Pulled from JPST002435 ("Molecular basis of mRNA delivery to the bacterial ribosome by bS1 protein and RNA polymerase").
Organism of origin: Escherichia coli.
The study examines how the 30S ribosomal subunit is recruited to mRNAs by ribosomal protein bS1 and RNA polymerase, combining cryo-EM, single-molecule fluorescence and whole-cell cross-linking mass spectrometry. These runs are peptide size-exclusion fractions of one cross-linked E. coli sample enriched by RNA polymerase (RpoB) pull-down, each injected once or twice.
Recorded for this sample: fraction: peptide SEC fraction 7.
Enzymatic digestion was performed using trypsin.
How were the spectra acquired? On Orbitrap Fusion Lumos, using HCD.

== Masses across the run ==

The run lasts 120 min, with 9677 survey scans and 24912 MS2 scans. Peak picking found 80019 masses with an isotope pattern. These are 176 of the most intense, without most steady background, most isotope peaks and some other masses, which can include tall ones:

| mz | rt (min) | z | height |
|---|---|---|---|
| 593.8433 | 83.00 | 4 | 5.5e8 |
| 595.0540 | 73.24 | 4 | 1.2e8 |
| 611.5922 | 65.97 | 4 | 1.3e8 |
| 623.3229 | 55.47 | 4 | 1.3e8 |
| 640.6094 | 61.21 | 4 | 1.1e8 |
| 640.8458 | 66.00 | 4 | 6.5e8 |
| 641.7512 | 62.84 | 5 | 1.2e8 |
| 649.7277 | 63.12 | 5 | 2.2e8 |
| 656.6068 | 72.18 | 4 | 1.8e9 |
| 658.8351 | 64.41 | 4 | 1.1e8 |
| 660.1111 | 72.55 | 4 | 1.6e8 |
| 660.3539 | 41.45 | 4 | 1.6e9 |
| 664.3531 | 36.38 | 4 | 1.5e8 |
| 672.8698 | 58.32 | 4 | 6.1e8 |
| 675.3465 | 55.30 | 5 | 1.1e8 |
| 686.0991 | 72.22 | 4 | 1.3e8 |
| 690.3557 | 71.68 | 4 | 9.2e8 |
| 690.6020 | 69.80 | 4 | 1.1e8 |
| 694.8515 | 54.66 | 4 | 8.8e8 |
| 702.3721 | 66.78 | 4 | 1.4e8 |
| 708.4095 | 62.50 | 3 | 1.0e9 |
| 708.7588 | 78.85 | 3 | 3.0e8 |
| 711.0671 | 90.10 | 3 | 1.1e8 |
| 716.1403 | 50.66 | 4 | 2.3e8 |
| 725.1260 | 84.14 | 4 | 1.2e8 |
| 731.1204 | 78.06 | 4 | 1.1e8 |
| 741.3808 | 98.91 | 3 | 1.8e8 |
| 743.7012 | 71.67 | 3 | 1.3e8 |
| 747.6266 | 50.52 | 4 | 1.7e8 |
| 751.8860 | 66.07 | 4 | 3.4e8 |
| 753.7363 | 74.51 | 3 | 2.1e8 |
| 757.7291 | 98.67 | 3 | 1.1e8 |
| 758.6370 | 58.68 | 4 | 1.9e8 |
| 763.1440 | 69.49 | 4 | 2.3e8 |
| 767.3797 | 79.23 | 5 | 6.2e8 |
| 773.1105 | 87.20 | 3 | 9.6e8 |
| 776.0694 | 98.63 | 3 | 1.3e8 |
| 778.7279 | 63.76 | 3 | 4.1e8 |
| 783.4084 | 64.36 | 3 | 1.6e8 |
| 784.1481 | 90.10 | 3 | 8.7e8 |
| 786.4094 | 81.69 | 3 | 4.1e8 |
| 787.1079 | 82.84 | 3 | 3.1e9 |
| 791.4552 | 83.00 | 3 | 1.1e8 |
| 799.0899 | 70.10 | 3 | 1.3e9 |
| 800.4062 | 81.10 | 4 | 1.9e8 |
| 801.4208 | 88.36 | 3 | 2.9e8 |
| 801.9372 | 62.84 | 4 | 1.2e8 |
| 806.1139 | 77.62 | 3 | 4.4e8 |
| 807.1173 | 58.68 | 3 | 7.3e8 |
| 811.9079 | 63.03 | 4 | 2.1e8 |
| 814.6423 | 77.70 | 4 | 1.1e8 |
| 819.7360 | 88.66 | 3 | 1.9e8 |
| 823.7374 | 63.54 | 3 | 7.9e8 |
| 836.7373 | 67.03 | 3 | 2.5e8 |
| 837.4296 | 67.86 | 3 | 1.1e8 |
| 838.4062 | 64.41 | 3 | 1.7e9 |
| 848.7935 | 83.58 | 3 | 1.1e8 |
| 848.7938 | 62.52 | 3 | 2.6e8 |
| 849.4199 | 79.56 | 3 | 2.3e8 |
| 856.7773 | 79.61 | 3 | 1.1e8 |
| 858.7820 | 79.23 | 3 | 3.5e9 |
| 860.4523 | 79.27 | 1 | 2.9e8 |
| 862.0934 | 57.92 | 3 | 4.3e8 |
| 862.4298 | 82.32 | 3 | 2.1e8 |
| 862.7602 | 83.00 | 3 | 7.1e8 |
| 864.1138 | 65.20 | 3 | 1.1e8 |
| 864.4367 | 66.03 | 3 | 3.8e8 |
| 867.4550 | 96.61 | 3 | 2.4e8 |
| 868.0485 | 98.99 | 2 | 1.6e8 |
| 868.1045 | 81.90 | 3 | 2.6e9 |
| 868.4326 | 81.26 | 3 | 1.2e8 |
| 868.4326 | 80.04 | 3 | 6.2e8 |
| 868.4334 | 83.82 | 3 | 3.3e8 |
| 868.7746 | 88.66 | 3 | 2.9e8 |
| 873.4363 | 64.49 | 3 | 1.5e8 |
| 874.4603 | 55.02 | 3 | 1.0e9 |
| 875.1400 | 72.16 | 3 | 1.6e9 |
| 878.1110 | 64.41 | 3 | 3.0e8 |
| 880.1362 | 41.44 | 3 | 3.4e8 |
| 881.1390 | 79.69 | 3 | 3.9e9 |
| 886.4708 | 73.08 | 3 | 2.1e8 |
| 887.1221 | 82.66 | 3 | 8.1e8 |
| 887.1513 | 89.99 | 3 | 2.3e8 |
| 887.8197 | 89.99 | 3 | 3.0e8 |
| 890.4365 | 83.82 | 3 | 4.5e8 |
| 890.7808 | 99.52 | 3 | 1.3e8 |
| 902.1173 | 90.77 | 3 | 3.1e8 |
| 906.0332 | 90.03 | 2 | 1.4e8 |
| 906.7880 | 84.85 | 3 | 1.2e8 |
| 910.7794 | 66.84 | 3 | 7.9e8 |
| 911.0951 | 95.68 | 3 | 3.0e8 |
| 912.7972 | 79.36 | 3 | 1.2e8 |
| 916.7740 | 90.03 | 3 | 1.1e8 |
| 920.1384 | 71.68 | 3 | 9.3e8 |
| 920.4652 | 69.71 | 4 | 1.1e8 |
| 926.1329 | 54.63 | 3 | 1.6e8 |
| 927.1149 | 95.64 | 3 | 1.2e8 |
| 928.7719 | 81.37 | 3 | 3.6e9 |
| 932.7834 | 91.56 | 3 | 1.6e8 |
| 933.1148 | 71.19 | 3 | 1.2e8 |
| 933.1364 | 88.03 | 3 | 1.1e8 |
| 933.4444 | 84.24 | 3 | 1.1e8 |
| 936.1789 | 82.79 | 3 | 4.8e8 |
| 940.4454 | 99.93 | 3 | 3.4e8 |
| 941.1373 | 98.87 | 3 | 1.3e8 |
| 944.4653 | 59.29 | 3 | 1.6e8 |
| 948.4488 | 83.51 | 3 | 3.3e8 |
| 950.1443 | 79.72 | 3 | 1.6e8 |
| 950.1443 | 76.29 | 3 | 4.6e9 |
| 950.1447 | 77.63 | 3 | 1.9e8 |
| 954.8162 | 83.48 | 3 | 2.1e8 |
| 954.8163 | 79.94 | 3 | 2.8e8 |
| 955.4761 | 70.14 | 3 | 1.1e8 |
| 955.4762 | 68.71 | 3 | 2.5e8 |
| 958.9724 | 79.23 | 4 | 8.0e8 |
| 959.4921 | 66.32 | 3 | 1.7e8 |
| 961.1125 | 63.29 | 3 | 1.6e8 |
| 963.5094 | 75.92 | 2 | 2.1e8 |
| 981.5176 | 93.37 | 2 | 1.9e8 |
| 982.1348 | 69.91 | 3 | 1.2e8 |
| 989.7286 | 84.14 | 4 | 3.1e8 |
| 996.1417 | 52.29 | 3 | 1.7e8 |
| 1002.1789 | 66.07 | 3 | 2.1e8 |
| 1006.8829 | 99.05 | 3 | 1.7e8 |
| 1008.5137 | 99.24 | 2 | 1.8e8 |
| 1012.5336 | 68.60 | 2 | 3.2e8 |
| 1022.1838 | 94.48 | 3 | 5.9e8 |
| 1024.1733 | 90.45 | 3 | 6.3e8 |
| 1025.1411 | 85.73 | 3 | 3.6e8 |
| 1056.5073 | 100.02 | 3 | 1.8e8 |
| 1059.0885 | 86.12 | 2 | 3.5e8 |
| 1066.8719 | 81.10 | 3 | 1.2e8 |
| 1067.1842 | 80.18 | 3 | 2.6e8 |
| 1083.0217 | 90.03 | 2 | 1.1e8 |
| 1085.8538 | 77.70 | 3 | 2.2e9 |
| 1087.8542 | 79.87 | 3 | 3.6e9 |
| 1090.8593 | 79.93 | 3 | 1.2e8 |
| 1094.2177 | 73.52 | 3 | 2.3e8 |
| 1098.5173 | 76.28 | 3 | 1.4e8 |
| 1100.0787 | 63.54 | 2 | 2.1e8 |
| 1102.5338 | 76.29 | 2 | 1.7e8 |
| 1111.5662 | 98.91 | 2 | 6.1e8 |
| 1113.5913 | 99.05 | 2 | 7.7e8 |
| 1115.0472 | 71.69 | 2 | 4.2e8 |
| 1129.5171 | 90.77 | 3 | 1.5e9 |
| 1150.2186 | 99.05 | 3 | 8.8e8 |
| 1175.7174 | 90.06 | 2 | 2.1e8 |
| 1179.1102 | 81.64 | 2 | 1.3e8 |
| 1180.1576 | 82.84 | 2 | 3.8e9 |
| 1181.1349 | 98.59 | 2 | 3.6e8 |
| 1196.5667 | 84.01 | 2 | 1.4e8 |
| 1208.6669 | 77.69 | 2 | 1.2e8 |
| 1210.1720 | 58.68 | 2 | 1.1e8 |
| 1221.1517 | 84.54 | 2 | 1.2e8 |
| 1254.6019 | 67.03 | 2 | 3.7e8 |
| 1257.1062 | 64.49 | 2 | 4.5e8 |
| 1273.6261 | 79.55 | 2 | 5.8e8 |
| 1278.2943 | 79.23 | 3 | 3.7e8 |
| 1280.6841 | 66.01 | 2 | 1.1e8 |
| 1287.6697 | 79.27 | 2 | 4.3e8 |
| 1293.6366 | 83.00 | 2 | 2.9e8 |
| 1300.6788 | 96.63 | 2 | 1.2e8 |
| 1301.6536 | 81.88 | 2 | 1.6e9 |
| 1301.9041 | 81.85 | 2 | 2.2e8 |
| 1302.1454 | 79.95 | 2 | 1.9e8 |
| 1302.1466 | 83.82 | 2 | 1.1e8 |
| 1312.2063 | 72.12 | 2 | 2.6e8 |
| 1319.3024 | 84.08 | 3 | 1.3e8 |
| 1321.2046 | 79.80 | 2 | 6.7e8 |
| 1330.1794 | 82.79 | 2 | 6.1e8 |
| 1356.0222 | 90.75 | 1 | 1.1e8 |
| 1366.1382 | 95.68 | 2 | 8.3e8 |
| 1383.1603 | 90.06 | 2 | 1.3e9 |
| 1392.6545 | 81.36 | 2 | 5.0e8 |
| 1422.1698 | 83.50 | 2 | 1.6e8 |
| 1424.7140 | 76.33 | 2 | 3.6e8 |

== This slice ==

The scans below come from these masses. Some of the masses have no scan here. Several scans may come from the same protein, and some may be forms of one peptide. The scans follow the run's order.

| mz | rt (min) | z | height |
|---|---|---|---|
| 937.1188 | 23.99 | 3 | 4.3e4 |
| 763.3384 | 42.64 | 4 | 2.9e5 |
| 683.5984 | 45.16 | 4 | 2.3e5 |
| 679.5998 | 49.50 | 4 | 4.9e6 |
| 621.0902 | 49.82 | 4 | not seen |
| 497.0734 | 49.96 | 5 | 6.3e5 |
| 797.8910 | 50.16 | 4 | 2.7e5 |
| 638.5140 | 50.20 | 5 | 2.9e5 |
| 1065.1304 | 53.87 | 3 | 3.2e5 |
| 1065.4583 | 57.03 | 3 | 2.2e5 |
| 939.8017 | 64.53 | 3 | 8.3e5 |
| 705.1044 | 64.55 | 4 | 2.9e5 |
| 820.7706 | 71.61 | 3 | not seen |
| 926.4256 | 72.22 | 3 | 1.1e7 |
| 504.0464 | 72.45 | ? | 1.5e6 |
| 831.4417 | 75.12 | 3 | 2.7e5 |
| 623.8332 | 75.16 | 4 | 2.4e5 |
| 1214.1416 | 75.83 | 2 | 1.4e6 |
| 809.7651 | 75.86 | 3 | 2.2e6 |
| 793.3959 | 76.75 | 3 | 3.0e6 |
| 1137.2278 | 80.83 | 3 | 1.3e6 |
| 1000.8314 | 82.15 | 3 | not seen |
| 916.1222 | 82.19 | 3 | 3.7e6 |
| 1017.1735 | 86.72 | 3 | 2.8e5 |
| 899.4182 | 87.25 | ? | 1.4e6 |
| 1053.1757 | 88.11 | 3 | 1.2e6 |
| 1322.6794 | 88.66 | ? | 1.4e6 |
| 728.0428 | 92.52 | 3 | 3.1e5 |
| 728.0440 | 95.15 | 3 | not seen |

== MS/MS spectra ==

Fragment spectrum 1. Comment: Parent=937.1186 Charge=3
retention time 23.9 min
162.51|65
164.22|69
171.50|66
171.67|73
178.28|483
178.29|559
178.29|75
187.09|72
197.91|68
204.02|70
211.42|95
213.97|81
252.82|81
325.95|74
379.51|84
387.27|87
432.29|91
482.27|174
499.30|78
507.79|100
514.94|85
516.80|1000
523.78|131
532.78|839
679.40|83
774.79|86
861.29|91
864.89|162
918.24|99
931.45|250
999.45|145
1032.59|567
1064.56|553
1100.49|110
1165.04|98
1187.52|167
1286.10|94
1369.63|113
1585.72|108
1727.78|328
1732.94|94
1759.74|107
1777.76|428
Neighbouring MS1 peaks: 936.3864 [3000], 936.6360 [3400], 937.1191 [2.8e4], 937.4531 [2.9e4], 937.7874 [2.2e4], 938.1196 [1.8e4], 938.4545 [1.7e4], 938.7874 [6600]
Proposed sequence: unknown

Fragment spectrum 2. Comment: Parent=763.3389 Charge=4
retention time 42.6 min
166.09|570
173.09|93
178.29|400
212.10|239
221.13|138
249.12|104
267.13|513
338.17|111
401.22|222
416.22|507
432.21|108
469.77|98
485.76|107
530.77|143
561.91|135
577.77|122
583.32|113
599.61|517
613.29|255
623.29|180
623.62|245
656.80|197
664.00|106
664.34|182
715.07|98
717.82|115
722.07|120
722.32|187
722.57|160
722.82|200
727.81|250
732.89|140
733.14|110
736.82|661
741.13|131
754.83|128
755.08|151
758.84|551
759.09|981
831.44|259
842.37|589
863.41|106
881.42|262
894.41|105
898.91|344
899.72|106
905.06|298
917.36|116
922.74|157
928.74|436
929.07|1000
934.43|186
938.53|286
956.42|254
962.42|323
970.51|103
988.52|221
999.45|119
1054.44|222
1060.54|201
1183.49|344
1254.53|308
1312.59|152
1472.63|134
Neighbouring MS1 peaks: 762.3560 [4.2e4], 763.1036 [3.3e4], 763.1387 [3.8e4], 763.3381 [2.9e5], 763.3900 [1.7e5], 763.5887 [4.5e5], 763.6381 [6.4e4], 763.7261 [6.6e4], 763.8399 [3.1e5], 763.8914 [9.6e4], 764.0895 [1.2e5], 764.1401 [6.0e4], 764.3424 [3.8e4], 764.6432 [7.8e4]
Proposed sequence: KNGLHSVC[+57.0215]EEASC[+57.0215]PNLAEC[+57.0215]FNHGTATF (prob. 90%)
Source protein: Lipoyl synthase (lipA, P60718)
Identified fragments:
- y1, 166.09
- y2, 267.13
- y3, 338.17
- y8, 894.41
- y9, 1054.44
- y10, 1183.49
- y11, 1254.53
- b10++, 577.77
- b11++, 613.29
- b12, 1312.59
- b12++, 656.80
- b13, 1472.63
- b13++, 736.82
- b15++, 842.37
- b15+++, 561.91
- b16++, 898.91
- b16+++, 599.61
- b17++, 934.43
- b17+++, 623.29
- b24+++, 905.06
- b25+++, 928.74
- b26+++, 962.42
- y2-H2O, 249.12
- b13-H2O++, 727.81
- precursor-H2O++++, 758.84
- precursor-NH3++++, 759.09
- internal TA, 173.09
- internal PN, 212.10
- b17+++ isotope, 623.62
- b25+++ isotope, 929.07

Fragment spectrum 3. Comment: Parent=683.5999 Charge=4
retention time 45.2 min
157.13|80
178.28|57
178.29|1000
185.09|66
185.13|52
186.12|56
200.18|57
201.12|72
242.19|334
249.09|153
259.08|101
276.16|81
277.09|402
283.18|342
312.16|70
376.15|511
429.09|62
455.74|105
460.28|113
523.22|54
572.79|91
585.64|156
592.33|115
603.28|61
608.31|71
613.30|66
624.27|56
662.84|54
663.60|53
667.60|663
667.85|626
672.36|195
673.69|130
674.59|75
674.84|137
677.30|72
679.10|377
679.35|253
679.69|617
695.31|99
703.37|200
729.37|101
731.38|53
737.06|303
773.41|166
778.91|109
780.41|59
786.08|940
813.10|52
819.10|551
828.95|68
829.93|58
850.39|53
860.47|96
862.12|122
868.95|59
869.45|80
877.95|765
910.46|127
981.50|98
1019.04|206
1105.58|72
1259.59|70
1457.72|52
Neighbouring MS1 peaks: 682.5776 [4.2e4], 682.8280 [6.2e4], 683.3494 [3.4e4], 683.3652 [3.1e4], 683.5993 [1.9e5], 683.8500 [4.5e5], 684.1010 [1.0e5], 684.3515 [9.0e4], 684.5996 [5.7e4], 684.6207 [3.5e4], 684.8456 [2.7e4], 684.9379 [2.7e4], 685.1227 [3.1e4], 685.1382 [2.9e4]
Proposed sequence: M[+15.9949]EVFTAPGKPTVVVDYAHTPDALEK (prob. 99%)
Source protein: UDP-N-acetylmuramoyl-L-alanyl-D-glutamate--2,6-diaminopimelate ligase (murE, P22188)
Identified fragments:
- y2, 276.16
- y4, 460.28
- y6, 672.36
- y7, 773.41
- y8, 910.46
- y8++, 455.74
- y9, 981.50
- y10++, 572.79
- y11, 1259.59
- y13, 1457.72
- y13++, 729.37
- y14++, 778.91
- y16++, 877.95
- y16+++, 585.64
- y19++, 1019.04
- y19+++, 679.69
- y20+++, 703.37
- y21+++, 737.06
- y22+++, 786.08
- y23+++, 819.10
- y24+++, 862.12
- b2, 277.09
- b3, 376.15
- b4, 523.22
- b5, 624.27
- b6, 695.31
- y16-H2O++, 868.95
- b2-H2O, 259.08
- b3-CH4SO, 312.16
- b6-H2O, 677.30
- a2, 249.09
- precursor-CH4SO++++, 667.60
- precursor-H2O++++, 679.10
- precursor-NH3++++, 679.35
- internal AL-CO, 157.13
- internal AL, 185.13
- internal GK, 186.12
- internal TV, 201.12
- internal PGK, 283.18
- precursor-CH4SO++++ isotope, 667.85
- y16-H2O++ isotope, 869.45

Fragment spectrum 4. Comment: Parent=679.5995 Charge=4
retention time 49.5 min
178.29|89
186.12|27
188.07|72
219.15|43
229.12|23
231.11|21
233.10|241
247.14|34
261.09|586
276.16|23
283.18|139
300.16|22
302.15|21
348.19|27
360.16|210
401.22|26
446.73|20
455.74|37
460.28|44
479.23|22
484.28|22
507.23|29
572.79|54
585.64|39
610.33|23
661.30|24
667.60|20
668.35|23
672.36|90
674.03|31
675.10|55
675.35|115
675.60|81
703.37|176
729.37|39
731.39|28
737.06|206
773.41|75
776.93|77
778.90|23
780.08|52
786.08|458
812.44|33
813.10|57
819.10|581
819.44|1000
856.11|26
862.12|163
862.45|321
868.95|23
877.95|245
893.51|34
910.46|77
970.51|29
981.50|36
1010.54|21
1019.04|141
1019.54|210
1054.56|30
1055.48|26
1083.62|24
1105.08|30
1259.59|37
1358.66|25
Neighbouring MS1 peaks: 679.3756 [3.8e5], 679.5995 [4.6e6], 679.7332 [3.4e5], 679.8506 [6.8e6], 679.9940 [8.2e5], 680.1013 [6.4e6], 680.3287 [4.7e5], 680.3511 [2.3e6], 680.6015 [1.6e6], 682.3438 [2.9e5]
Relative to scan 3, this peptide measures about 16.00 Da lighter. Recurring here: scan 3's y16++, y16+++, y19++, y20+++, y21+++, y22+++, y23+++ and y24+++. Shifted by that mass: that scan's b2 to 261.09, b3 to 360.16, b4 to 507.23.
Proposed sequence: MEVFTAPGKPTVVVDYAHTPDALEK (prob. 99%)
Source protein: UDP-N-acetylmuramoyl-L-alanyl-D-glutamate--2,6-diaminopimelate ligase (murE, P22188)
Identified fragments:
- y2, 276.16
- y4, 460.28
- y6, 672.36
- y7, 773.41
- y8, 910.46
- y8++, 455.74
- y9, 981.50
- y10++, 572.79
- y11, 1259.59
- y12, 1358.66
- y13++, 729.37
- y14++, 778.90
- y16++, 877.95
- y16+++, 585.64
- y18++, 970.51
- y19++, 1019.04
- y20++, 1054.56
- y20+++, 703.37
- y21++, 1105.08
- y21+++, 737.06
- y22+++, 786.08
- y23+++, 819.10
- y24+++, 862.12
- b2, 261.09
- b3, 360.16
- b4, 507.23
- y8-H2O++, 446.73
- y16-H2O++, 868.95
- y19-NH3++, 1010.54
- b6-H2O, 661.30
- a2, 233.10
- a4, 479.23
- precursor-H2O++++, 675.10
- precursor-NH3++++, 675.35
- internal GK, 186.12
- internal VF-CO, 219.15
- internal EV, 229.12
- internal VF, 247.14
- internal PGK, 283.18
- internal DAL, 300.16
- internal VFT, 348.19
- precursor-NH3++++ isotope, 675.60
- y23+++ isotope, 819.44
- y24+++ isotope, 862.45
- y19++ isotope, 1019.54

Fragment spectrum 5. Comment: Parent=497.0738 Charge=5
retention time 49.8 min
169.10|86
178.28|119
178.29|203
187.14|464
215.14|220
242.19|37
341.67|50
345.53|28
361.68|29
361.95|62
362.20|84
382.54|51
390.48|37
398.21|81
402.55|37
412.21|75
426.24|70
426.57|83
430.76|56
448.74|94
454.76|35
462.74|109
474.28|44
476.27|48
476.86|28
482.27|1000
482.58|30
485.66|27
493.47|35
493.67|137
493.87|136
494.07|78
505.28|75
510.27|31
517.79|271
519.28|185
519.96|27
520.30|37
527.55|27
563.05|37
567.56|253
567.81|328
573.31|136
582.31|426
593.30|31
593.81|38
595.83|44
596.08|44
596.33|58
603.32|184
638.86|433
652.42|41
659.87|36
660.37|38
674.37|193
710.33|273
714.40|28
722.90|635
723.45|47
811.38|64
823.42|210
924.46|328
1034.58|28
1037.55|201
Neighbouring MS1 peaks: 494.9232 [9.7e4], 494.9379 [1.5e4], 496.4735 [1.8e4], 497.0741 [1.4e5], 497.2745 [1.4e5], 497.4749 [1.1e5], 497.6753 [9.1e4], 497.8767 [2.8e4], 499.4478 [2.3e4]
Proposed sequence: TLC[+57.0215]LHEGIIPALESSHALAHALK (prob. 99%)
Source protein: Tryptophan synthase beta chain (trpB, Q8X7B6)
Identified fragments:
- y6, 652.42
- y7, 723.45
- y8++, 430.76
- y9++, 474.28
- y10, 1034.58
- y10++, 517.79
- y10+++, 345.53
- y11++, 582.31
- y12++, 638.86
- y12+++, 426.24
- y13++, 674.37
- y14++, 722.90
- y14+++, 482.27
- y15+++, 519.96
- y22^5, 476.86
- b2, 215.14
- b7, 811.38
- b8, 924.46
- b8++, 462.74
- b9, 1037.55
- b9++, 519.28
- b10++, 567.81
- b11++, 603.32
- b12++, 659.87
- y2-H2O, 242.19
- y11-H2O++, 573.31
- b9-H2O++, 510.27
- a2, 187.14
- precursor-H2O^5, 493.47
- precursor-NH3^5, 493.67
- internal PA, 169.10
- y12+++ isotope, 426.57
- precursor-NH3^5 isotope, 493.87
- precursor-NH3^5 2nd isotope, 494.07
- y15+++ isotope, 520.30
- b12++ isotope, 660.37

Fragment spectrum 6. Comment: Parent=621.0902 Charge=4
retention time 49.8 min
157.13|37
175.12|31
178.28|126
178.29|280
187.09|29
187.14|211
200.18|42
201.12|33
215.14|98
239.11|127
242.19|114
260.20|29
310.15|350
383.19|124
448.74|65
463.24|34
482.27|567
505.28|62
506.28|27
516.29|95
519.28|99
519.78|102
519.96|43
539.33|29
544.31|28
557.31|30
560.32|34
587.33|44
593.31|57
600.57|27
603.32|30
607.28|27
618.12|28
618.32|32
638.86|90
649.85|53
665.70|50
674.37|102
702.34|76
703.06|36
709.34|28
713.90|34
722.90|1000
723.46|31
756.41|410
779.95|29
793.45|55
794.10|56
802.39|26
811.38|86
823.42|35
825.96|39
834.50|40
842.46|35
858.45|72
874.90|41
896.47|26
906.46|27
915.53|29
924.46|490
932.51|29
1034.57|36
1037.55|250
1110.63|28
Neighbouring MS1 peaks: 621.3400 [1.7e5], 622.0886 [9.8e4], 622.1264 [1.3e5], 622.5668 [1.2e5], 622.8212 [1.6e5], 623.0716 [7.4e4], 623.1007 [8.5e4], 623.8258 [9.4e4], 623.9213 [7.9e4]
Same neutral mass as scan 5, in a different charge state and at about the same time. Recurring here: scan 5's b11++, y7, y10, y12++, y13++, y14++, y14+++ and y15+++.
Proposed sequence: TLC[+57.0215]LHEGIIPALESSHALAHALK (prob. 99%)
Source protein: Tryptophan synthase beta chain (trpB, Q8X7B6)
Identified fragments:
- y2, 260.20
- y5, 539.33
- y7, 723.46
- y10, 1034.57
- y12++, 638.86
- y13++, 674.37
- y14++, 722.90
- y14+++, 482.27
- y15+++, 519.96
- y20+++, 703.06
- y21+++, 756.41
- y22+++, 794.10
- b2, 215.14
- b7, 811.38
- b8, 924.46
- b9, 1037.55
- b9++, 519.28
- b11++, 603.32
- y2-H2O, 242.19
- y14-H2O++, 713.90
- b8-H2O, 906.46
- a2, 187.14
- a8, 896.47
- b9++ isotope, 519.78

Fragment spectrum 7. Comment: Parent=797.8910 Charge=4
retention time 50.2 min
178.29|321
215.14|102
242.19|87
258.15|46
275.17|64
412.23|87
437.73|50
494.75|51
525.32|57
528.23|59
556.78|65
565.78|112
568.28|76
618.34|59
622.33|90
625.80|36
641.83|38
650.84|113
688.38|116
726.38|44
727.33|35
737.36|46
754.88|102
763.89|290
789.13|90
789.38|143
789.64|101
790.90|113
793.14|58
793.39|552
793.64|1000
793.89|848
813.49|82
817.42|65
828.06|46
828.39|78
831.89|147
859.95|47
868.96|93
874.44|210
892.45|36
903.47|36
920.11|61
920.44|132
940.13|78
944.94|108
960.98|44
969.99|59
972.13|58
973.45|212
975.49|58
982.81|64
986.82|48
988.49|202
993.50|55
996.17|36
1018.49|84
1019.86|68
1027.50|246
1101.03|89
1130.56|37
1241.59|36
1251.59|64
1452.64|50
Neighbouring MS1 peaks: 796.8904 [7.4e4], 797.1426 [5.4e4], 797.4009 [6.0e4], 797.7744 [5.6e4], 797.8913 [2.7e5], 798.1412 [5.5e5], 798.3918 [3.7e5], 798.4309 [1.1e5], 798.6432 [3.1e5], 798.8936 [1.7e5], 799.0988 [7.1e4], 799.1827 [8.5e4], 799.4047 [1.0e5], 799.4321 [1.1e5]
Proposed sequence: ELEGHNVLTHLGPEPLSDDFNGEYLHQK (prob. 98%)
Source protein: Formamidopyrimidine-DNA glycosylase (mutM, P05523)
Identified fragments:
- y2, 275.17
- y3, 412.23
- y4, 525.32
- y5, 688.38
- y6, 817.42
- y7, 874.44
- y7++, 437.73
- y8, 988.49
- y8++, 494.75
- y9++, 568.28
- y10++, 625.80
- y12, 1452.64
- y14++, 831.89
- y16++, 944.94
- y17++, 973.45
- y26+++, 982.81
- y26++++, 737.36
- b8, 892.45
- b9, 993.50
- b10, 1130.56
- b10++, 565.78
- b11++, 622.33
- b12++, 650.84
- b14++, 763.89
- b16++, 868.96
- b18++, 969.99
- b19++, 1027.50
- b20++, 1101.03
- b26+++, 972.13
- y2-NH3, 258.15
- b9-H2O, 975.49
- b10-H2O++, 556.78
- b12-H2O++, 641.83
- b14-H2O++, 754.88
- b16-H2O++, 859.95
- b17-H2O++, 903.47
- b18-H2O++, 960.98
- b19-H2O++, 1018.49
- a2, 215.14
- precursor-H2O++++, 793.39
- precursor-NH3++++, 793.64
- internal PLSDD, 528.23
- precursor-NH3++++ isotope, 793.89

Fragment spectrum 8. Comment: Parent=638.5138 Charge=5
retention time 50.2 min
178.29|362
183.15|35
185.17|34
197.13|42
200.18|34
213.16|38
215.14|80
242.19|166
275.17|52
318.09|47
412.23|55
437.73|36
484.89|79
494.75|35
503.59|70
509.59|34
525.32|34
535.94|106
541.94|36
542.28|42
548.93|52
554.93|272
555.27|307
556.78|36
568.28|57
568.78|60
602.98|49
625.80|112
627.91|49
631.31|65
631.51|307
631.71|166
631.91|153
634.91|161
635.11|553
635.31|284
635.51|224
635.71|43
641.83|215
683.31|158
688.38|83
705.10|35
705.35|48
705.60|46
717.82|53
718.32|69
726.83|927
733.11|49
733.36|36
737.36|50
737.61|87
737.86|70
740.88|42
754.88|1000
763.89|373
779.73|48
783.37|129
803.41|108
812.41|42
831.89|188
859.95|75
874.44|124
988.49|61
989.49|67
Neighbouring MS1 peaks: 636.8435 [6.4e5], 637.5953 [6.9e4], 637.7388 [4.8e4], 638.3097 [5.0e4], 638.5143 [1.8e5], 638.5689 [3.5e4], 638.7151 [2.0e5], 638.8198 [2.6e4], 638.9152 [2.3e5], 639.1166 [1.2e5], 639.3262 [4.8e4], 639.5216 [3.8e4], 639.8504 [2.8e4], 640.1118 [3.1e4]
Same neutral mass as scan 7, in a different charge state and at about the same time. Recurring here: scan 7's y5, y7, y7++, y8, y8++, y9++, y10++ and y14++.
Proposed sequence: ELEGHNVLTHLGPEPLSDDFNGEYLHQK (prob. 90%)
Source protein: Formamidopyrimidine-DNA glycosylase (mutM, P05523)
Identified fragments:
- y2, 275.17
- y3, 412.23
- y4, 525.32
- y5, 688.38
- y7, 874.44
- y7++, 437.73
- y8, 988.49
- y8++, 494.75
- y9++, 568.28
- y10++, 625.80
- y11++, 683.31
- y12++, 726.83
- y12+++, 484.89
- y13++, 783.37
- y14++, 831.89
- y14+++, 554.93
- b14++, 763.89
- b14+++, 509.59
- b15++, 812.41
- b15+++, 541.94
- y12-H2O++, 717.82
- y12-NH3++, 718.32
- b10-H2O++, 556.78
- b12-H2O++, 641.83
- b14-H2O++, 754.88
- b15-H2O++, 803.41
- b16-H2O++, 859.95
- a2, 215.14
- precursor-H2O^5, 634.91
- precursor-NH3^5, 635.11
- internal VL-CO, 185.17
- internal VL, 213.16
- internal SDD, 318.09
- internal YLHQ, 542.28
- y14+++ isotope, 555.27
- y9++ isotope, 568.78
- precursor-NH3^5 isotope, 635.31
- precursor-NH3^5 2nd isotope, 635.51
- precursor-NH3^5 3rd isotope, 635.71
- y8 isotope, 989.49

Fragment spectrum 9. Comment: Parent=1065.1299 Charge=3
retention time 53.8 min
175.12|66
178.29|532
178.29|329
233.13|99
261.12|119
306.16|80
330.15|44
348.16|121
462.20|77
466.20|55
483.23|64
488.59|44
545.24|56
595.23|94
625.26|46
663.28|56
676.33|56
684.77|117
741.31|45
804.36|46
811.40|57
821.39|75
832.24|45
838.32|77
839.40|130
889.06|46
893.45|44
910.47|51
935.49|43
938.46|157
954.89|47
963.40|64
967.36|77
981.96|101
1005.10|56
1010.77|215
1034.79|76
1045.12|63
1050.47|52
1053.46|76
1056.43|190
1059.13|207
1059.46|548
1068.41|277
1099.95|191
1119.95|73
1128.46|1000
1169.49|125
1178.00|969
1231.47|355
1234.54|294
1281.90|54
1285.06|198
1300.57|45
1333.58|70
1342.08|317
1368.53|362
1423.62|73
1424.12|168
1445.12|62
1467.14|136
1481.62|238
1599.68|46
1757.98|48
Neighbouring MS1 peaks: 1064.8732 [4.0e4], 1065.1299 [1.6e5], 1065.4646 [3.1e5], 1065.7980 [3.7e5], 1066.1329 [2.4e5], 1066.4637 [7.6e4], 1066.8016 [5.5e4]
Proposed sequence: YPSYNTIVGSGENGC[+57.0215]ILHYTENEC[+57.0215]EMR (prob. 99%)
Source protein: Xaa-Pro aminopeptidase (pepP, P15034)
Identified fragments:
- y1, 175.12
- y2, 306.16
- y4, 595.23
- y6, 838.32
- y7, 967.36
- y8, 1068.41
- y9, 1231.47
- y10, 1368.53
- y10++, 684.77
- y11, 1481.62
- y11++, 741.31
- y15++, 963.40
- y17++, 1056.43
- y18++, 1099.95
- y19++, 1128.46
- y20++, 1178.00
- y21++, 1234.54
- y22++, 1285.06
- y23++, 1342.08
- y24++, 1423.62
- y25++, 1467.14
- y26+++, 1010.77
- b2, 261.12
- b3, 348.16
- b5, 625.26
- b7, 839.40
- b8, 938.46
- b15, 1599.68
- b18++, 981.96
- y15-NH3++, 954.89
- y19-NH3++, 1119.95
- y20-NH3++, 1169.49
- y23-NH3++, 1333.58
- b3-H2O, 330.15
- b7-H2O, 821.39
- a2, 233.13
- a7, 811.40
- a8, 910.47
- precursor-H2O+++, 1059.13
- precursor-NH3+++, 1059.46
- internal PSYN, 462.20
- internal SYNT, 466.20
- internal PSYNTI, 676.33
- y24++ isotope, 1424.12

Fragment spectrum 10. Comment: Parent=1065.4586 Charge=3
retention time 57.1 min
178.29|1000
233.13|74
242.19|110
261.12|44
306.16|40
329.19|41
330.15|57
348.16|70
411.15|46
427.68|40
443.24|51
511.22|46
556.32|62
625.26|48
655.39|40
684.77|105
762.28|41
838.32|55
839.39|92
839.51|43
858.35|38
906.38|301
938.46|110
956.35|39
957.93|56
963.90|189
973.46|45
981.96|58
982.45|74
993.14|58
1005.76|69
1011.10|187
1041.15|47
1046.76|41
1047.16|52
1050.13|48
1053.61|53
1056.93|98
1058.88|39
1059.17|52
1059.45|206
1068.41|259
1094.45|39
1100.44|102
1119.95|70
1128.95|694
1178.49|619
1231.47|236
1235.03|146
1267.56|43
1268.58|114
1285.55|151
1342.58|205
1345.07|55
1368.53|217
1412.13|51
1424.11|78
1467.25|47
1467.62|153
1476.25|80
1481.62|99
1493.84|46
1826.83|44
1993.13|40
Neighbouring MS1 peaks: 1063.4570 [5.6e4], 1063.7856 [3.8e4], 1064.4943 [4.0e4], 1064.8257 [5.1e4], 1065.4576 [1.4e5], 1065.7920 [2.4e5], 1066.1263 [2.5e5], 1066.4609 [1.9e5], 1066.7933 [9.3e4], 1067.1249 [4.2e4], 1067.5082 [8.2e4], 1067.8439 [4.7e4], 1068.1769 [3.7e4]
Compared with scan 9, this peptide measures about 0.99 Da heavier. Recurring here: that scan's b8, y2, y6, y8, y9, y10, y10++ and y11. Shifted by that mass, divided by the ion's charge: that scan's b18++ to 982.45, y15++ to 963.90, y17++ to 1056.93, y18++ to 1100.44, y19++ to 1128.95.
Proposed sequence: YPSYNTIVGSGEN[+0.9840]GC[+57.0215]ILHYTENEC[+57.0215]EMR (prob. 98%)
Source protein: Xaa-Pro aminopeptidase (pepP, P15034)
Identified fragments:
- y2, 306.16
- y6, 838.32
- y8, 1068.41
- y9, 1231.47
- y10, 1368.53
- y10++, 684.77
- y11, 1481.62
- y14++, 906.38
- y15++, 963.90
- y17++, 1056.93
- y18++, 1100.44
- y19++, 1128.95
- y20++, 1178.49
- y21++, 1235.03
- y22++, 1285.55
- y23++, 1342.58
- y24++, 1424.11
- y25++, 1467.62
- y26+++, 1011.10
- b2, 261.12
- b3, 348.16
- b4, 511.22
- b5, 625.26
- b7, 839.39
- b8, 938.46
- b12, 1268.58
- b17, 1826.83
- b18++, 982.45
- y6-NH3++, 411.15
- y19-H2O++, 1119.95
- b3-H2O, 330.15
- a2, 233.13
- precursor-H2O+++, 1059.45

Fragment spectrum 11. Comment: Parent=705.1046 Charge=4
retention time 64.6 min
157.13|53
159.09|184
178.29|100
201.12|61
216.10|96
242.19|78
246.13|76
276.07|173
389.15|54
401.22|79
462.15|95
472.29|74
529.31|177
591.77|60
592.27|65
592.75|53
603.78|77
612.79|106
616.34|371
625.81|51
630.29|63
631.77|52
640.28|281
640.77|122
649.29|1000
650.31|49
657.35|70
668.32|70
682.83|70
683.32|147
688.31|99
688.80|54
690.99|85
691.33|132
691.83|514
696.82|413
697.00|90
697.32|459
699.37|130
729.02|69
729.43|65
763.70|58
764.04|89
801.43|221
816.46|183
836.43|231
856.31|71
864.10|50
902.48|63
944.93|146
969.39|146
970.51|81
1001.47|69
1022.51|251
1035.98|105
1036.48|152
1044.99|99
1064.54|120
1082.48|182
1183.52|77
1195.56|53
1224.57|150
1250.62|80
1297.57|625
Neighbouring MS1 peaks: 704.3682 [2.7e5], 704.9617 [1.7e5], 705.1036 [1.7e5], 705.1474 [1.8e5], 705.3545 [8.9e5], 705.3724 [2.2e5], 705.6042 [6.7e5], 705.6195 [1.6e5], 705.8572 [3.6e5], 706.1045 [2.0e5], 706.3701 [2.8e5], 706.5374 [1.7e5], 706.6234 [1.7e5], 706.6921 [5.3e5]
Proposed sequence: C[+57.0215]LAAC[+57.0215]IFDEHREPFAAISISGPISR (prob. 90%)
Source protein: Transcriptional repressor IclR (iclR, P16528)
Identified fragments:
- y4, 472.29
- y5, 529.31
- y6, 616.34
- y7, 729.43
- y8, 816.46
- b16++, 944.93
- b16+++, 630.29
- b17++, 1001.47
- b18++, 1044.99
- b18+++, 697.00
- b20+++, 763.70
- b18-H2O++, 1035.98
- b18-NH3++, 1036.48
- a2, 246.13
- b20+++ isotope, 764.04

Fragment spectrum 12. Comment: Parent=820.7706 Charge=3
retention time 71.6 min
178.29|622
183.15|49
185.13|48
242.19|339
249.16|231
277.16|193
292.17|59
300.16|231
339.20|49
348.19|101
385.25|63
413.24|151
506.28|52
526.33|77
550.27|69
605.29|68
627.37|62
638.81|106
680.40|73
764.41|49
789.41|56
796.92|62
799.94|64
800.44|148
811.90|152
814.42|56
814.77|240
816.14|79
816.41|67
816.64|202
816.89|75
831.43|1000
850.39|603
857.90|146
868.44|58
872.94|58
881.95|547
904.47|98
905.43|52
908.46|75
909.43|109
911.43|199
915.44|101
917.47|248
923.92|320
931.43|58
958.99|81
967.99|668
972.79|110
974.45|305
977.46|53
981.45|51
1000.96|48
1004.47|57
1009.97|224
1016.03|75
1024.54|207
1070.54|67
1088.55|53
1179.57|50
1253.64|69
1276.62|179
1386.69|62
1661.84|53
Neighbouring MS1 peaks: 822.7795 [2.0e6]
Proposed sequence: ALDILTATPPDVFNHNLE[+14.0157]NVPR (prob. 30%)
Source protein: Lipoyl synthase (lipA, P60718), if the peptide is right
Identified fragments:
- y10, 1253.64
- y14, 1661.84
- y14++, 831.43
- y15++, 881.95
- y16++, 917.47
- y17++, 967.99
- y18++, 1024.54
- b2, 185.13
- b3, 300.16
- b4, 413.24
- b5, 526.33
- b6, 627.37
- y9-H2O, 1088.55
- y15-H2O++, 872.94
- y17-H2O++, 958.99
- y18-NH3++, 1016.03
- b7-H2O, 680.40
- b17-NH3++, 908.46
- a4, 385.25
- precursor-H2O+++, 814.77

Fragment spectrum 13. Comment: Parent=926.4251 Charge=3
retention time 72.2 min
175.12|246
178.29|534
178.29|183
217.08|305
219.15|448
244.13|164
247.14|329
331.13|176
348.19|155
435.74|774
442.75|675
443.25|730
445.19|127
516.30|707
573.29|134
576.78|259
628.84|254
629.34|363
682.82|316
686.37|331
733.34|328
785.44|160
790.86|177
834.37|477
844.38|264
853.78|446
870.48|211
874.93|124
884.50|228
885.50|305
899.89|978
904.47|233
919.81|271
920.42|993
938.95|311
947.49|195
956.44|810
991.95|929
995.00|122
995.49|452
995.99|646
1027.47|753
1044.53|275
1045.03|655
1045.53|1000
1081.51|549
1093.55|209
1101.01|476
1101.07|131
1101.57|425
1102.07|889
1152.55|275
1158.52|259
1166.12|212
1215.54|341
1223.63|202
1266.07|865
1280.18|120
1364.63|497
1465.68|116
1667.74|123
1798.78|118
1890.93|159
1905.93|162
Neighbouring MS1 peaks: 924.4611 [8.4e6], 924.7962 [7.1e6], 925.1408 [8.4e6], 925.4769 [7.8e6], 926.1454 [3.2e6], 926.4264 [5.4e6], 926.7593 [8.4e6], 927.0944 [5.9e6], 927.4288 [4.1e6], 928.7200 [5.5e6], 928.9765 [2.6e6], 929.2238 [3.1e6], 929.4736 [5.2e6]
Proposed sequence: VFTNDFAALMSDTPDAPESHDPLMR (prob. 99%)
Source protein: Galactose-1-phosphate uridylyltransferase (galT, P09148)
Identified fragments:
- y1, 175.12
- y4, 516.30
- y9, 1081.51
- y10, 1152.55
- y10++, 576.78
- y12, 1364.63
- y12++, 682.82
- y13, 1465.68
- y13++, 733.34
- y14++, 790.86
- y15, 1667.74
- y15++, 834.37
- y16, 1798.78
- y16++, 899.89
- y17++, 956.44
- y18++, 991.95
- y19++, 1027.47
- y20++, 1101.01
- y21++, 1158.52
- y22++, 1215.54
- y23++, 1266.07
- y23+++, 844.38
- b2, 247.14
- b3, 348.19
- a2, 219.15
- precursor-H2O+++, 920.42
- internal DT, 217.08
- internal TND, 331.13

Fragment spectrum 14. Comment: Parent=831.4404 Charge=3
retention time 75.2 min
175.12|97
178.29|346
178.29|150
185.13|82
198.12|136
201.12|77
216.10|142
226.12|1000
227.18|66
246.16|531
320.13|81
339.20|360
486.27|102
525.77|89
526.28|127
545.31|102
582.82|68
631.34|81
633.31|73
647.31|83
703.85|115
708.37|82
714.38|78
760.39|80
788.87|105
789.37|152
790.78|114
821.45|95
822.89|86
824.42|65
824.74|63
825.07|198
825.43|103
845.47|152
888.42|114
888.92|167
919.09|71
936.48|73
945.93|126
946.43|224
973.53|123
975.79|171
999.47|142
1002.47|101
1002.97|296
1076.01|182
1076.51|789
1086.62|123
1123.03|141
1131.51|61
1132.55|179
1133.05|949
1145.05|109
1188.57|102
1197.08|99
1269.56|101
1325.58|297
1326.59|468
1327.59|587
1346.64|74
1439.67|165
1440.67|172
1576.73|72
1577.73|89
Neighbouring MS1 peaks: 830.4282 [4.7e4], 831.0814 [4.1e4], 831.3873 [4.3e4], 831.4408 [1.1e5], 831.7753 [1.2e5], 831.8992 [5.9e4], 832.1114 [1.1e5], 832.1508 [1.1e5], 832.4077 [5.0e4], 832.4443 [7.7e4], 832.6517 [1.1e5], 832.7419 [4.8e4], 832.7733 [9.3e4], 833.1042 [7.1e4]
Proposed sequence: DLEKEQQHDGLLLQTILDEVR (prob. 90%)
Source protein: Bacterial non-heme ferritin-like protein (ftnB, P0A9A4)
Identified fragments:
- y1, 175.12
- y5, 631.34
- y7, 845.47
- y8, 973.53
- y9, 1086.62
- b11++, 647.31
- b12++, 703.85
- b13++, 760.39
- b14++, 824.42
- a2, 201.12
- precursor-H2O+++, 825.43

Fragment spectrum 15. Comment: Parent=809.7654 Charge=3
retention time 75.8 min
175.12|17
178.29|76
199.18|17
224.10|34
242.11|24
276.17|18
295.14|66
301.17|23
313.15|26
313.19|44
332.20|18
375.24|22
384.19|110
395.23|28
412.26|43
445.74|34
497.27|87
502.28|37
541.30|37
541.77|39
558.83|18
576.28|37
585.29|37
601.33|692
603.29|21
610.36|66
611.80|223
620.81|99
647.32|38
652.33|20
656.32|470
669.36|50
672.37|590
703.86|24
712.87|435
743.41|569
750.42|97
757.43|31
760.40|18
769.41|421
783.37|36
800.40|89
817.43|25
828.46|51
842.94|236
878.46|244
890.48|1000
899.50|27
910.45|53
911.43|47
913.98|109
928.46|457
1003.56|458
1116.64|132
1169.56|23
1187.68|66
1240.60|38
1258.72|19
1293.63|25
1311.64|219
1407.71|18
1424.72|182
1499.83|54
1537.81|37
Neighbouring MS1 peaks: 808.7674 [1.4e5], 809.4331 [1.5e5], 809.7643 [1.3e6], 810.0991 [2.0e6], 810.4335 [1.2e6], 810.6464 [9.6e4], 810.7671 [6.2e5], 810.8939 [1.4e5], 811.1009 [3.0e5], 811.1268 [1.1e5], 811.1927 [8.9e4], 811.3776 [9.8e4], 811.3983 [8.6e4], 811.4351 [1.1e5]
Proposed sequence: QALVEQMQPGSAALIFAAPEVTR (prob. 99%)
Source protein: Xaa-Pro aminopeptidase (pepP, P15034)
Identified fragments:
- y1, 175.12
- y2, 276.17
- y3, 375.24
- y5, 601.33
- y5++, 301.17
- y6, 672.37
- y7, 743.41
- y8, 890.48
- y8++, 445.74
- y9, 1003.56
- y9++, 502.28
- y10, 1116.64
- y10++, 558.83
- y11, 1187.68
- y12, 1258.72
- y15, 1499.83
- y15++, 750.42
- b3, 313.19
- b4, 412.26
- b5, 541.30
- b6, 669.36
- b7, 800.40
- b8, 928.46
- b11, 1169.56
- b12, 1240.60
- b13, 1311.64
- b14, 1424.72
- b15, 1537.81
- b4-NH3, 395.23
- b6-NH3, 652.33
- b7-NH3, 783.37
- b8-H2O, 910.45
- b8-NH3, 911.43
- b13-H2O, 1293.63
- b14-NH3, 1407.71
- internal PGS-H2O, 224.10
- internal PGS, 242.11
- internal PGSA, 313.15
- internal IFA, 332.20
- internal PGSAA, 384.19
- internal PGSAAL, 497.27

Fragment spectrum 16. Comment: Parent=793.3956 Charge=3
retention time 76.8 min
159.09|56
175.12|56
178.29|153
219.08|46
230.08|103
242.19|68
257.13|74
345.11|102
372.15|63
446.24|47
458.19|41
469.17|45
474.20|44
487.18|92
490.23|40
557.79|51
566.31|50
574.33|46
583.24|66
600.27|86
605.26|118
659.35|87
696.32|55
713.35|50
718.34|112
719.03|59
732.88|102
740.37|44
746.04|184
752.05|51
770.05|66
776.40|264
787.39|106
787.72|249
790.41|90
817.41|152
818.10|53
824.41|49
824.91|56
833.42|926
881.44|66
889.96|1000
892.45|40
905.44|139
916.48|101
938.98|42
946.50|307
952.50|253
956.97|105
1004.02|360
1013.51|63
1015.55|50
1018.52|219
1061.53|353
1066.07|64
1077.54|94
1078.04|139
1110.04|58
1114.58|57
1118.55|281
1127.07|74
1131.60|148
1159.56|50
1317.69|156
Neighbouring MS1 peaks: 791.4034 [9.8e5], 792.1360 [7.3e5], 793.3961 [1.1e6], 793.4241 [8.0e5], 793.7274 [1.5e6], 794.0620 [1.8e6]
Proposed sequence: AANDDLLNSFWLLDSEKGE[+14.0157]AR (prob. 85%)
Source protein: Autonomous glycyl radical cofactor (grcA, P68067)
Identified fragments:
- y1, 175.12
- y4, 446.24
- y5, 574.33
- y7, 790.41
- y8, 905.44
- y9, 1018.52
- y10, 1131.60
- y10++, 566.31
- y11, 1317.69
- y11++, 659.35
- y12++, 732.88
- y13++, 776.40
- y14++, 833.42
- y15++, 889.96
- y16++, 946.50
- y17++, 1004.02
- y18++, 1061.53
- y19++, 1118.55
- y19+++, 746.04
- b3, 257.13
- b4, 372.15
- b5, 487.18
- b6, 600.27
- b7, 713.35
- y10-NH3, 1114.58
- y10-NH3++, 557.79
- y14-H2O++, 824.41
- y14-NH3++, 824.91
- y15-NH3++, 881.44
- y19-NH3++, 1110.04
- b5-H2O, 469.17
- b6-NH3, 583.24
- b7-NH3, 696.32
- precursor-H2O+++, 787.39
- precursor-NH3+++, 787.72
- internal ND, 230.08
- internal NDD, 345.11
- internal NDDL, 458.19
- imm. W, 159.09

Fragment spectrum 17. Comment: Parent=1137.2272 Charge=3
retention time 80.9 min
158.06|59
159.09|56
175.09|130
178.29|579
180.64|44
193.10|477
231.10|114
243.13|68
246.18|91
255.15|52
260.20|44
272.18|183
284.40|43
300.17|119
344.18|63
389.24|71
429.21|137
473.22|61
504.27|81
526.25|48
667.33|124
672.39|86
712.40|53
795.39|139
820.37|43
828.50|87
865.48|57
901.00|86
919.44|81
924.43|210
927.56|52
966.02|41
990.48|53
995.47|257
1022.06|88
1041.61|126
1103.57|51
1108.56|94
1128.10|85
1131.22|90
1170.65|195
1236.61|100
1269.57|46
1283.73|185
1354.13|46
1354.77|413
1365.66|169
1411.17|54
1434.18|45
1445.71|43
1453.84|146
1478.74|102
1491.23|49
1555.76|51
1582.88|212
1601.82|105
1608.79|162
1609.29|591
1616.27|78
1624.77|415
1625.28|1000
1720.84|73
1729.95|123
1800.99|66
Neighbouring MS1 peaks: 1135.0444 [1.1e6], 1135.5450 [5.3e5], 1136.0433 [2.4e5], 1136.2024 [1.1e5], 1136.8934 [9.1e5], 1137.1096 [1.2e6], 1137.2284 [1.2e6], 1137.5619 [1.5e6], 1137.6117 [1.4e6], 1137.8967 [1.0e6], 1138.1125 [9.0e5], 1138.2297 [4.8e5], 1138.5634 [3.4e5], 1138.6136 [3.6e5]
Proposed sequence: unknown

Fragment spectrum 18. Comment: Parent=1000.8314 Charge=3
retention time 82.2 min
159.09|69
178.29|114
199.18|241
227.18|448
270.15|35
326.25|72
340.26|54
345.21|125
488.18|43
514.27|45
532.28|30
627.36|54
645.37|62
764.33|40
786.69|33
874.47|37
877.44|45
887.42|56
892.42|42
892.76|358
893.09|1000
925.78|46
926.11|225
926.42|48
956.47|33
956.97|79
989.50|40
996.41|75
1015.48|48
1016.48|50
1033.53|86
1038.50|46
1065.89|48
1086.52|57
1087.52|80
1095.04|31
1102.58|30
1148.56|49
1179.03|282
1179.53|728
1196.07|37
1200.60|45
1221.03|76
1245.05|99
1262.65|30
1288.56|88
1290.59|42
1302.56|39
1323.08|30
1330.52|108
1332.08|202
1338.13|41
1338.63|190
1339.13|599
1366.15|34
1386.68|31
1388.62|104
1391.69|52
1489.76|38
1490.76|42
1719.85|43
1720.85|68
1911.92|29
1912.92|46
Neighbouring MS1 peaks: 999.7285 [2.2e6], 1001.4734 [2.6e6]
Proposed sequence: IIVPGMSDIYPAEDLWLAN[+0.9840]NSMGSHLR (prob. 25%) / IIVPGMSDIYPAEDLWLANN[+0.9840]SMGSHLR (prob. 25%)
Localization is not certain.
Source protein: Ribosomal protein S12 methylthiotransferase accessory factor YcaO (ycaO, P75838), if the peptide is right
Identified fragments, taking the likeliest candidate:
- y9, 1016.48
- y10, 1087.52
- y11, 1200.60
- y17, 1911.92
- y17++, 956.47
- y24++, 1338.13
- y24+++, 892.42
- b2, 227.18
- b3, 326.25
- b13, 1386.68
- a2, 199.18
- imm. W, 159.09
- y17 isotope, 1912.92

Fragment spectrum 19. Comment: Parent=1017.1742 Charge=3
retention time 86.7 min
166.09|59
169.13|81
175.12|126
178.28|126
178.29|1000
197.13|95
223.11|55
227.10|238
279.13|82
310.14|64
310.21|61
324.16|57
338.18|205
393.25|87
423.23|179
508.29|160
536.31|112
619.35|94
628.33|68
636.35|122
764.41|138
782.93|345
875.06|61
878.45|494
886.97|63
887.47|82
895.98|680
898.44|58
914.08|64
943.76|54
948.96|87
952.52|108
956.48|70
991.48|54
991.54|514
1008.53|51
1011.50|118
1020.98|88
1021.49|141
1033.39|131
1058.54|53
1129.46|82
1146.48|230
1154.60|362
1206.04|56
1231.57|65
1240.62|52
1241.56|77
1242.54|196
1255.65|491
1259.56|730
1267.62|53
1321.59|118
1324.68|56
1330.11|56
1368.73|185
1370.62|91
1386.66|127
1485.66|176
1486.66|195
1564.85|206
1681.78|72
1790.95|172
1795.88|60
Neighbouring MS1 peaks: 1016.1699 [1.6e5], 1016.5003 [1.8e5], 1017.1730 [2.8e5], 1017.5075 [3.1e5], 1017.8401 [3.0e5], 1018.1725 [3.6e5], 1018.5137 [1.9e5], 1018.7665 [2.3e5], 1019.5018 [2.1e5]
Proposed sequence: LQNGESC[+57.0215]EDLLPEPVLTYINQQGLYR (prob. 99%)
Source protein: Nicotinate-nucleotide adenylyltransferase (nadD, P0A752)
Identified fragments:
- y1, 175.12
- y2, 338.18
- y4, 508.29
- y5, 636.35
- y6, 764.41
- y7, 878.45
- y8, 991.54
- y9, 1154.60
- y10, 1255.65
- y10++, 628.33
- y11, 1368.73
- y13, 1564.85
- y13++, 782.93
- y15, 1790.95
- y15++, 895.98
- y16++, 952.52
- b9, 1033.39
- b10, 1146.48
- b11, 1259.56
- b13, 1485.66
- b15, 1681.78
- y15-H2O++, 886.97
- y15-NH3++, 887.47
- b10-NH3, 1129.46
- b11-H2O, 1241.56
- b11-NH3, 1242.54
- a11, 1231.57
- precursor-NH3+++, 1011.50
- internal PV-CO, 169.13
- internal PV, 197.13
- internal PE, 227.10
- internal PVL, 310.21
- internal PEP, 324.16
- internal PEPV, 423.23
- internal PEPVL, 536.31
- b13 isotope, 1486.66

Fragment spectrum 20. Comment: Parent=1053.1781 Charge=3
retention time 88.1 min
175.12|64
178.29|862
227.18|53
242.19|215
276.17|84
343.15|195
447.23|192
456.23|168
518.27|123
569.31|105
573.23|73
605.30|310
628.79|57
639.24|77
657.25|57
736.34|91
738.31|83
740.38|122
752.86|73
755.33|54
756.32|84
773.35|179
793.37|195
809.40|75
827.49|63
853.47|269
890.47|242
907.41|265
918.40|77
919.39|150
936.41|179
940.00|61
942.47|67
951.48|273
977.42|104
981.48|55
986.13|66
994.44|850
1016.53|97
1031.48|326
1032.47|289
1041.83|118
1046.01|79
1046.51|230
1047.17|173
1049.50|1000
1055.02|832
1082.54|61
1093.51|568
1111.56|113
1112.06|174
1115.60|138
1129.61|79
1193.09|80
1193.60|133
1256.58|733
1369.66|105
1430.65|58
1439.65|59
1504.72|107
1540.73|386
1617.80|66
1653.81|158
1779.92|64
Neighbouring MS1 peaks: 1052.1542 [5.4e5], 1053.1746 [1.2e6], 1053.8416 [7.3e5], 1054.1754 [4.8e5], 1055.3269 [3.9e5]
Proposed sequence: QSDNQTVYIPMNIIGNLYVSNGMSAGNTR (prob. 99%)
Source protein: Ribosomal protein S12 methylthiotransferase accessory factor YcaO (ycaO, P75838)
Identified fragments:
- y1, 175.12
- y2, 276.17
- y4, 447.23
- y5, 518.27
- y6, 605.30
- y7, 736.34
- y8, 793.37
- y9, 907.41
- y10, 994.44
- y11, 1093.51
- y12, 1256.58
- y12++, 628.79
- y13, 1369.66
- y15, 1540.73
- y16, 1653.81
- y20++, 1055.02
- y21++, 1111.56
- y22++, 1193.09
- y27+++, 981.48
- b5, 573.23
- b7, 773.35
- b8, 936.41
- b9, 1049.50
- b13, 1504.72
- b14, 1617.80
- y10-NH3, 977.42
- y20-H2O++, 1046.01
- y20-NH3++, 1046.51
- b6-NH3, 657.25
- b7-H2O, 755.33
- b7-NH3, 756.32
- b8-H2O, 918.40
- b8-NH3, 919.39
- b9-H2O, 1031.48
- b9-NH3, 1032.47
- precursor-H2O+++, 1047.17
- internal II, 227.18
- internal PMN, 343.15
- internal IPMN, 456.23
- internal PMNII, 569.31
- y21++ isotope, 1112.06
- y22++ isotope, 1193.60

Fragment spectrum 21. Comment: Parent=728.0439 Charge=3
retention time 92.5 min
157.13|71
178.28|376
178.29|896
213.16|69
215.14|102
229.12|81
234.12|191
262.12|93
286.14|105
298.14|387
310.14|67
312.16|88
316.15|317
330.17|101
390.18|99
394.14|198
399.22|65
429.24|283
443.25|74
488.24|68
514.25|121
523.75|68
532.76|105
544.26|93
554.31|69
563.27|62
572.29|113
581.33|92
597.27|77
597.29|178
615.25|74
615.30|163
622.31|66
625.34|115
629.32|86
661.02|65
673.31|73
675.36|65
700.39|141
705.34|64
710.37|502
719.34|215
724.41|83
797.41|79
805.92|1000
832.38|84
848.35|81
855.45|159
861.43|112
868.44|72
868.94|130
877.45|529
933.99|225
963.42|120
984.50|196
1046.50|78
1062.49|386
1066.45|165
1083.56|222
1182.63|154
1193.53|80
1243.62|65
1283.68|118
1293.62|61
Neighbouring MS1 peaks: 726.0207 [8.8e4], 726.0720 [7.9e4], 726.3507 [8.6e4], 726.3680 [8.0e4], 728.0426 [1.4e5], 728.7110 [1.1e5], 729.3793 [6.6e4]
Proposed sequence: DSLLE[+14.0157]PTETVVEMVAELHR (prob. 90%)
Source protein: Nucleoid-associated protein YejK (yejK, Q8XE68)
Identified fragments:
- y4, 554.31
- y5, 625.34
- y6, 724.41
- y7, 855.45
- y8, 984.50
- y9, 1083.56
- y10, 1182.63
- y11, 1283.68
- y14++, 805.92
- y15++, 877.45
- y16++, 933.99
- b3, 316.15
- b4, 429.24
- b5, 572.29
- y15-H2O++, 868.44
- b3-H2O, 298.14
- internal VE, 229.12
- internal ETV-H2O, 312.16
- internal ETV, 330.17
- y15-H2O++ isotope, 868.94

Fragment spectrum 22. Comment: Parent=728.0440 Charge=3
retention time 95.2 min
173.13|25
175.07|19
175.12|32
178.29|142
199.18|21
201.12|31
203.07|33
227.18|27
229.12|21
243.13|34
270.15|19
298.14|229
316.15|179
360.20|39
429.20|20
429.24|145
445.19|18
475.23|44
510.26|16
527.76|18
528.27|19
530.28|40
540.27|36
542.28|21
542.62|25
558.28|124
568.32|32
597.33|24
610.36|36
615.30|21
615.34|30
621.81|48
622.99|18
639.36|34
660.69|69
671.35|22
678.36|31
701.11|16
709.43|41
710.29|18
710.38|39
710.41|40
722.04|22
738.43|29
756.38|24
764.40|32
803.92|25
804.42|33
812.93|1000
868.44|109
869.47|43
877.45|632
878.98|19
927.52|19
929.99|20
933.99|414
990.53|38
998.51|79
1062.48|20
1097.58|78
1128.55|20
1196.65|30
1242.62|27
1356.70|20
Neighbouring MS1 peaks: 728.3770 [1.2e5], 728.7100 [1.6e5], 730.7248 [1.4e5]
The same precursor as scan 21, but 3 min later. A modification may sit on another residue here, which would move the fragments between the two sites. Recurring here: scan 21's b3, b4, y15++ and y16++.
Proposed sequence: DSLLEPTETVVEMVAE[+14.0157]LHR (prob. 85%)
Source protein: Nucleoid-associated protein YejK (yejK, Q8XE68)
Identified fragments:
- y1, 175.12
- y4, 568.32
- y5, 639.36
- y6, 738.43
- y7, 869.47
- y8, 998.51
- y9, 1097.58
- y10, 1196.65
- y13++, 764.40
- y14++, 812.93
- y15++, 877.45
- y16++, 933.99
- y16+++, 622.99
- y17++, 990.53
- y17+++, 660.69
- b2, 203.07
- b3, 316.15
- b4, 429.24
- b5, 558.28
- b7, 756.38
- y14-H2O++, 803.92
- y15-H2O++, 868.44
- b3-H2O, 298.14
- b5-H2O, 540.27
- a2, 175.07
- a5, 530.28
- precursor-H2O+++, 722.04
- internal SL-CO, 173.13
- internal LL-CO, 199.18
- internal SL, 201.12
- internal LL, 227.18
- internal VE, 229.12
- internal LE, 243.13
- internal PTET, 429.20
- internal PTETV, 528.27
- y14-H2O++ isotope, 804.42

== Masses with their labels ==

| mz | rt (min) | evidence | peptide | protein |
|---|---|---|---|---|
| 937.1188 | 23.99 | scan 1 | unlabelled | - |
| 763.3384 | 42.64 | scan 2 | KNGLHSVC[+57.0215]EEASC[+57.0215]PNLAEC[+57.0215]FNHGTATF | lipA |
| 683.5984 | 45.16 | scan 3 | M[+15.9949]EVFTAPGKPTVVVDYAHTPDALEK | murE |
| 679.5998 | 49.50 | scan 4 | MEVFTAPGKPTVVVDYAHTPDALEK | murE |
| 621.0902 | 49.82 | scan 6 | TLC[+57.0215]LHEGIIPALESSHALAHALK | trpB |
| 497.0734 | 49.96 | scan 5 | TLC[+57.0215]LHEGIIPALESSHALAHALK | trpB |
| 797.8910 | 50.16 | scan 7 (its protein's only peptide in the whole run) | ELEGHNVLTHLGPEPLSDDFNGEYLHQK | mutM (rests on one peptide) |
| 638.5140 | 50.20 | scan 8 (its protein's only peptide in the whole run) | ELEGHNVLTHLGPEPLSDDFNGEYLHQK | mutM (rests on one peptide) |
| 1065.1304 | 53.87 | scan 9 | YPSYNTIVGSGENGC[+57.0215]ILHYTENEC[+57.0215]EMR | pepP |
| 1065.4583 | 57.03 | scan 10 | YPSYNTIVGSGEN[+0.9840]GC[+57.0215]ILHYTENEC[+57.0215]EMR | pepP |
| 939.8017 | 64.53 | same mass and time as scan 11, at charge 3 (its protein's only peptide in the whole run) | C[+57.0215]LAAC[+57.0215]IFDEHREPFAAISISGPISR | iclR (rests on one peptide) |
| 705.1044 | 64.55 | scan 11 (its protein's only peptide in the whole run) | C[+57.0215]LAAC[+57.0215]IFDEHREPFAAISISGPISR | iclR (rests on one peptide) |
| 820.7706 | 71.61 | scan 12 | ALDILTATPPDVFNHNLE[+14.0157]NVPR (only a guess) | lipA, if the peptide is right |
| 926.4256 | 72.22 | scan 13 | VFTNDFAALMSDTPDAPESHDPLMR | galT |
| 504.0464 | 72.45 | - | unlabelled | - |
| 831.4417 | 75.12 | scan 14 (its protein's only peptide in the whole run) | DLEKEQQHDGLLLQTILDEVR | ftnB (rests on one peptide) |
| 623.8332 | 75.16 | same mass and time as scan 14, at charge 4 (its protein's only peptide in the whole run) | DLEKEQQHDGLLLQTILDEVR | ftnB (rests on one peptide) |
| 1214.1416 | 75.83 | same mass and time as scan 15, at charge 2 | QALVEQMQPGSAALIFAAPEVTR | pepP |
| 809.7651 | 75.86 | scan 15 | QALVEQMQPGSAALIFAAPEVTR | pepP |
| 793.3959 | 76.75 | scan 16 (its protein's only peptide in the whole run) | AANDDLLNSFWLLDSEKGE[+14.0157]AR | grcA (rests on one peptide) |
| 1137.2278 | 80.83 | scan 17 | unlabelled | - |
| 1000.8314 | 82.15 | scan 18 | IIVPGMSDIYPAEDLWLAN[+0.9840]NSMGSHLR (only a guess) | ycaO, if the peptide is right |
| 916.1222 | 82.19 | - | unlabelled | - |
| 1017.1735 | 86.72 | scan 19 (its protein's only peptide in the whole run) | LQNGESC[+57.0215]EDLLPEPVLTYINQQGLYR | nadD (rests on one peptide) |
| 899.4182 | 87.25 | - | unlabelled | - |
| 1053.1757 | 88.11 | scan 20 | QSDNQTVYIPMNIIGNLYVSNGMSAGNTR | ycaO |
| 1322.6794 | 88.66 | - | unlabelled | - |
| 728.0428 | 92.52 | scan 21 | DSLLE[+14.0157]PTETVVEMVAELHR | yejK |
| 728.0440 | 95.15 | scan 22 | DSLLEPTETVVEMVAE[+14.0157]LHR | yejK |

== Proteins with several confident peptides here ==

- Scans 9, 10 and 15: 2 peptides of Xaa-Pro aminopeptidase (pepP, P15034). These scans cover residues 14-36 and 227-253 of its 441 residues.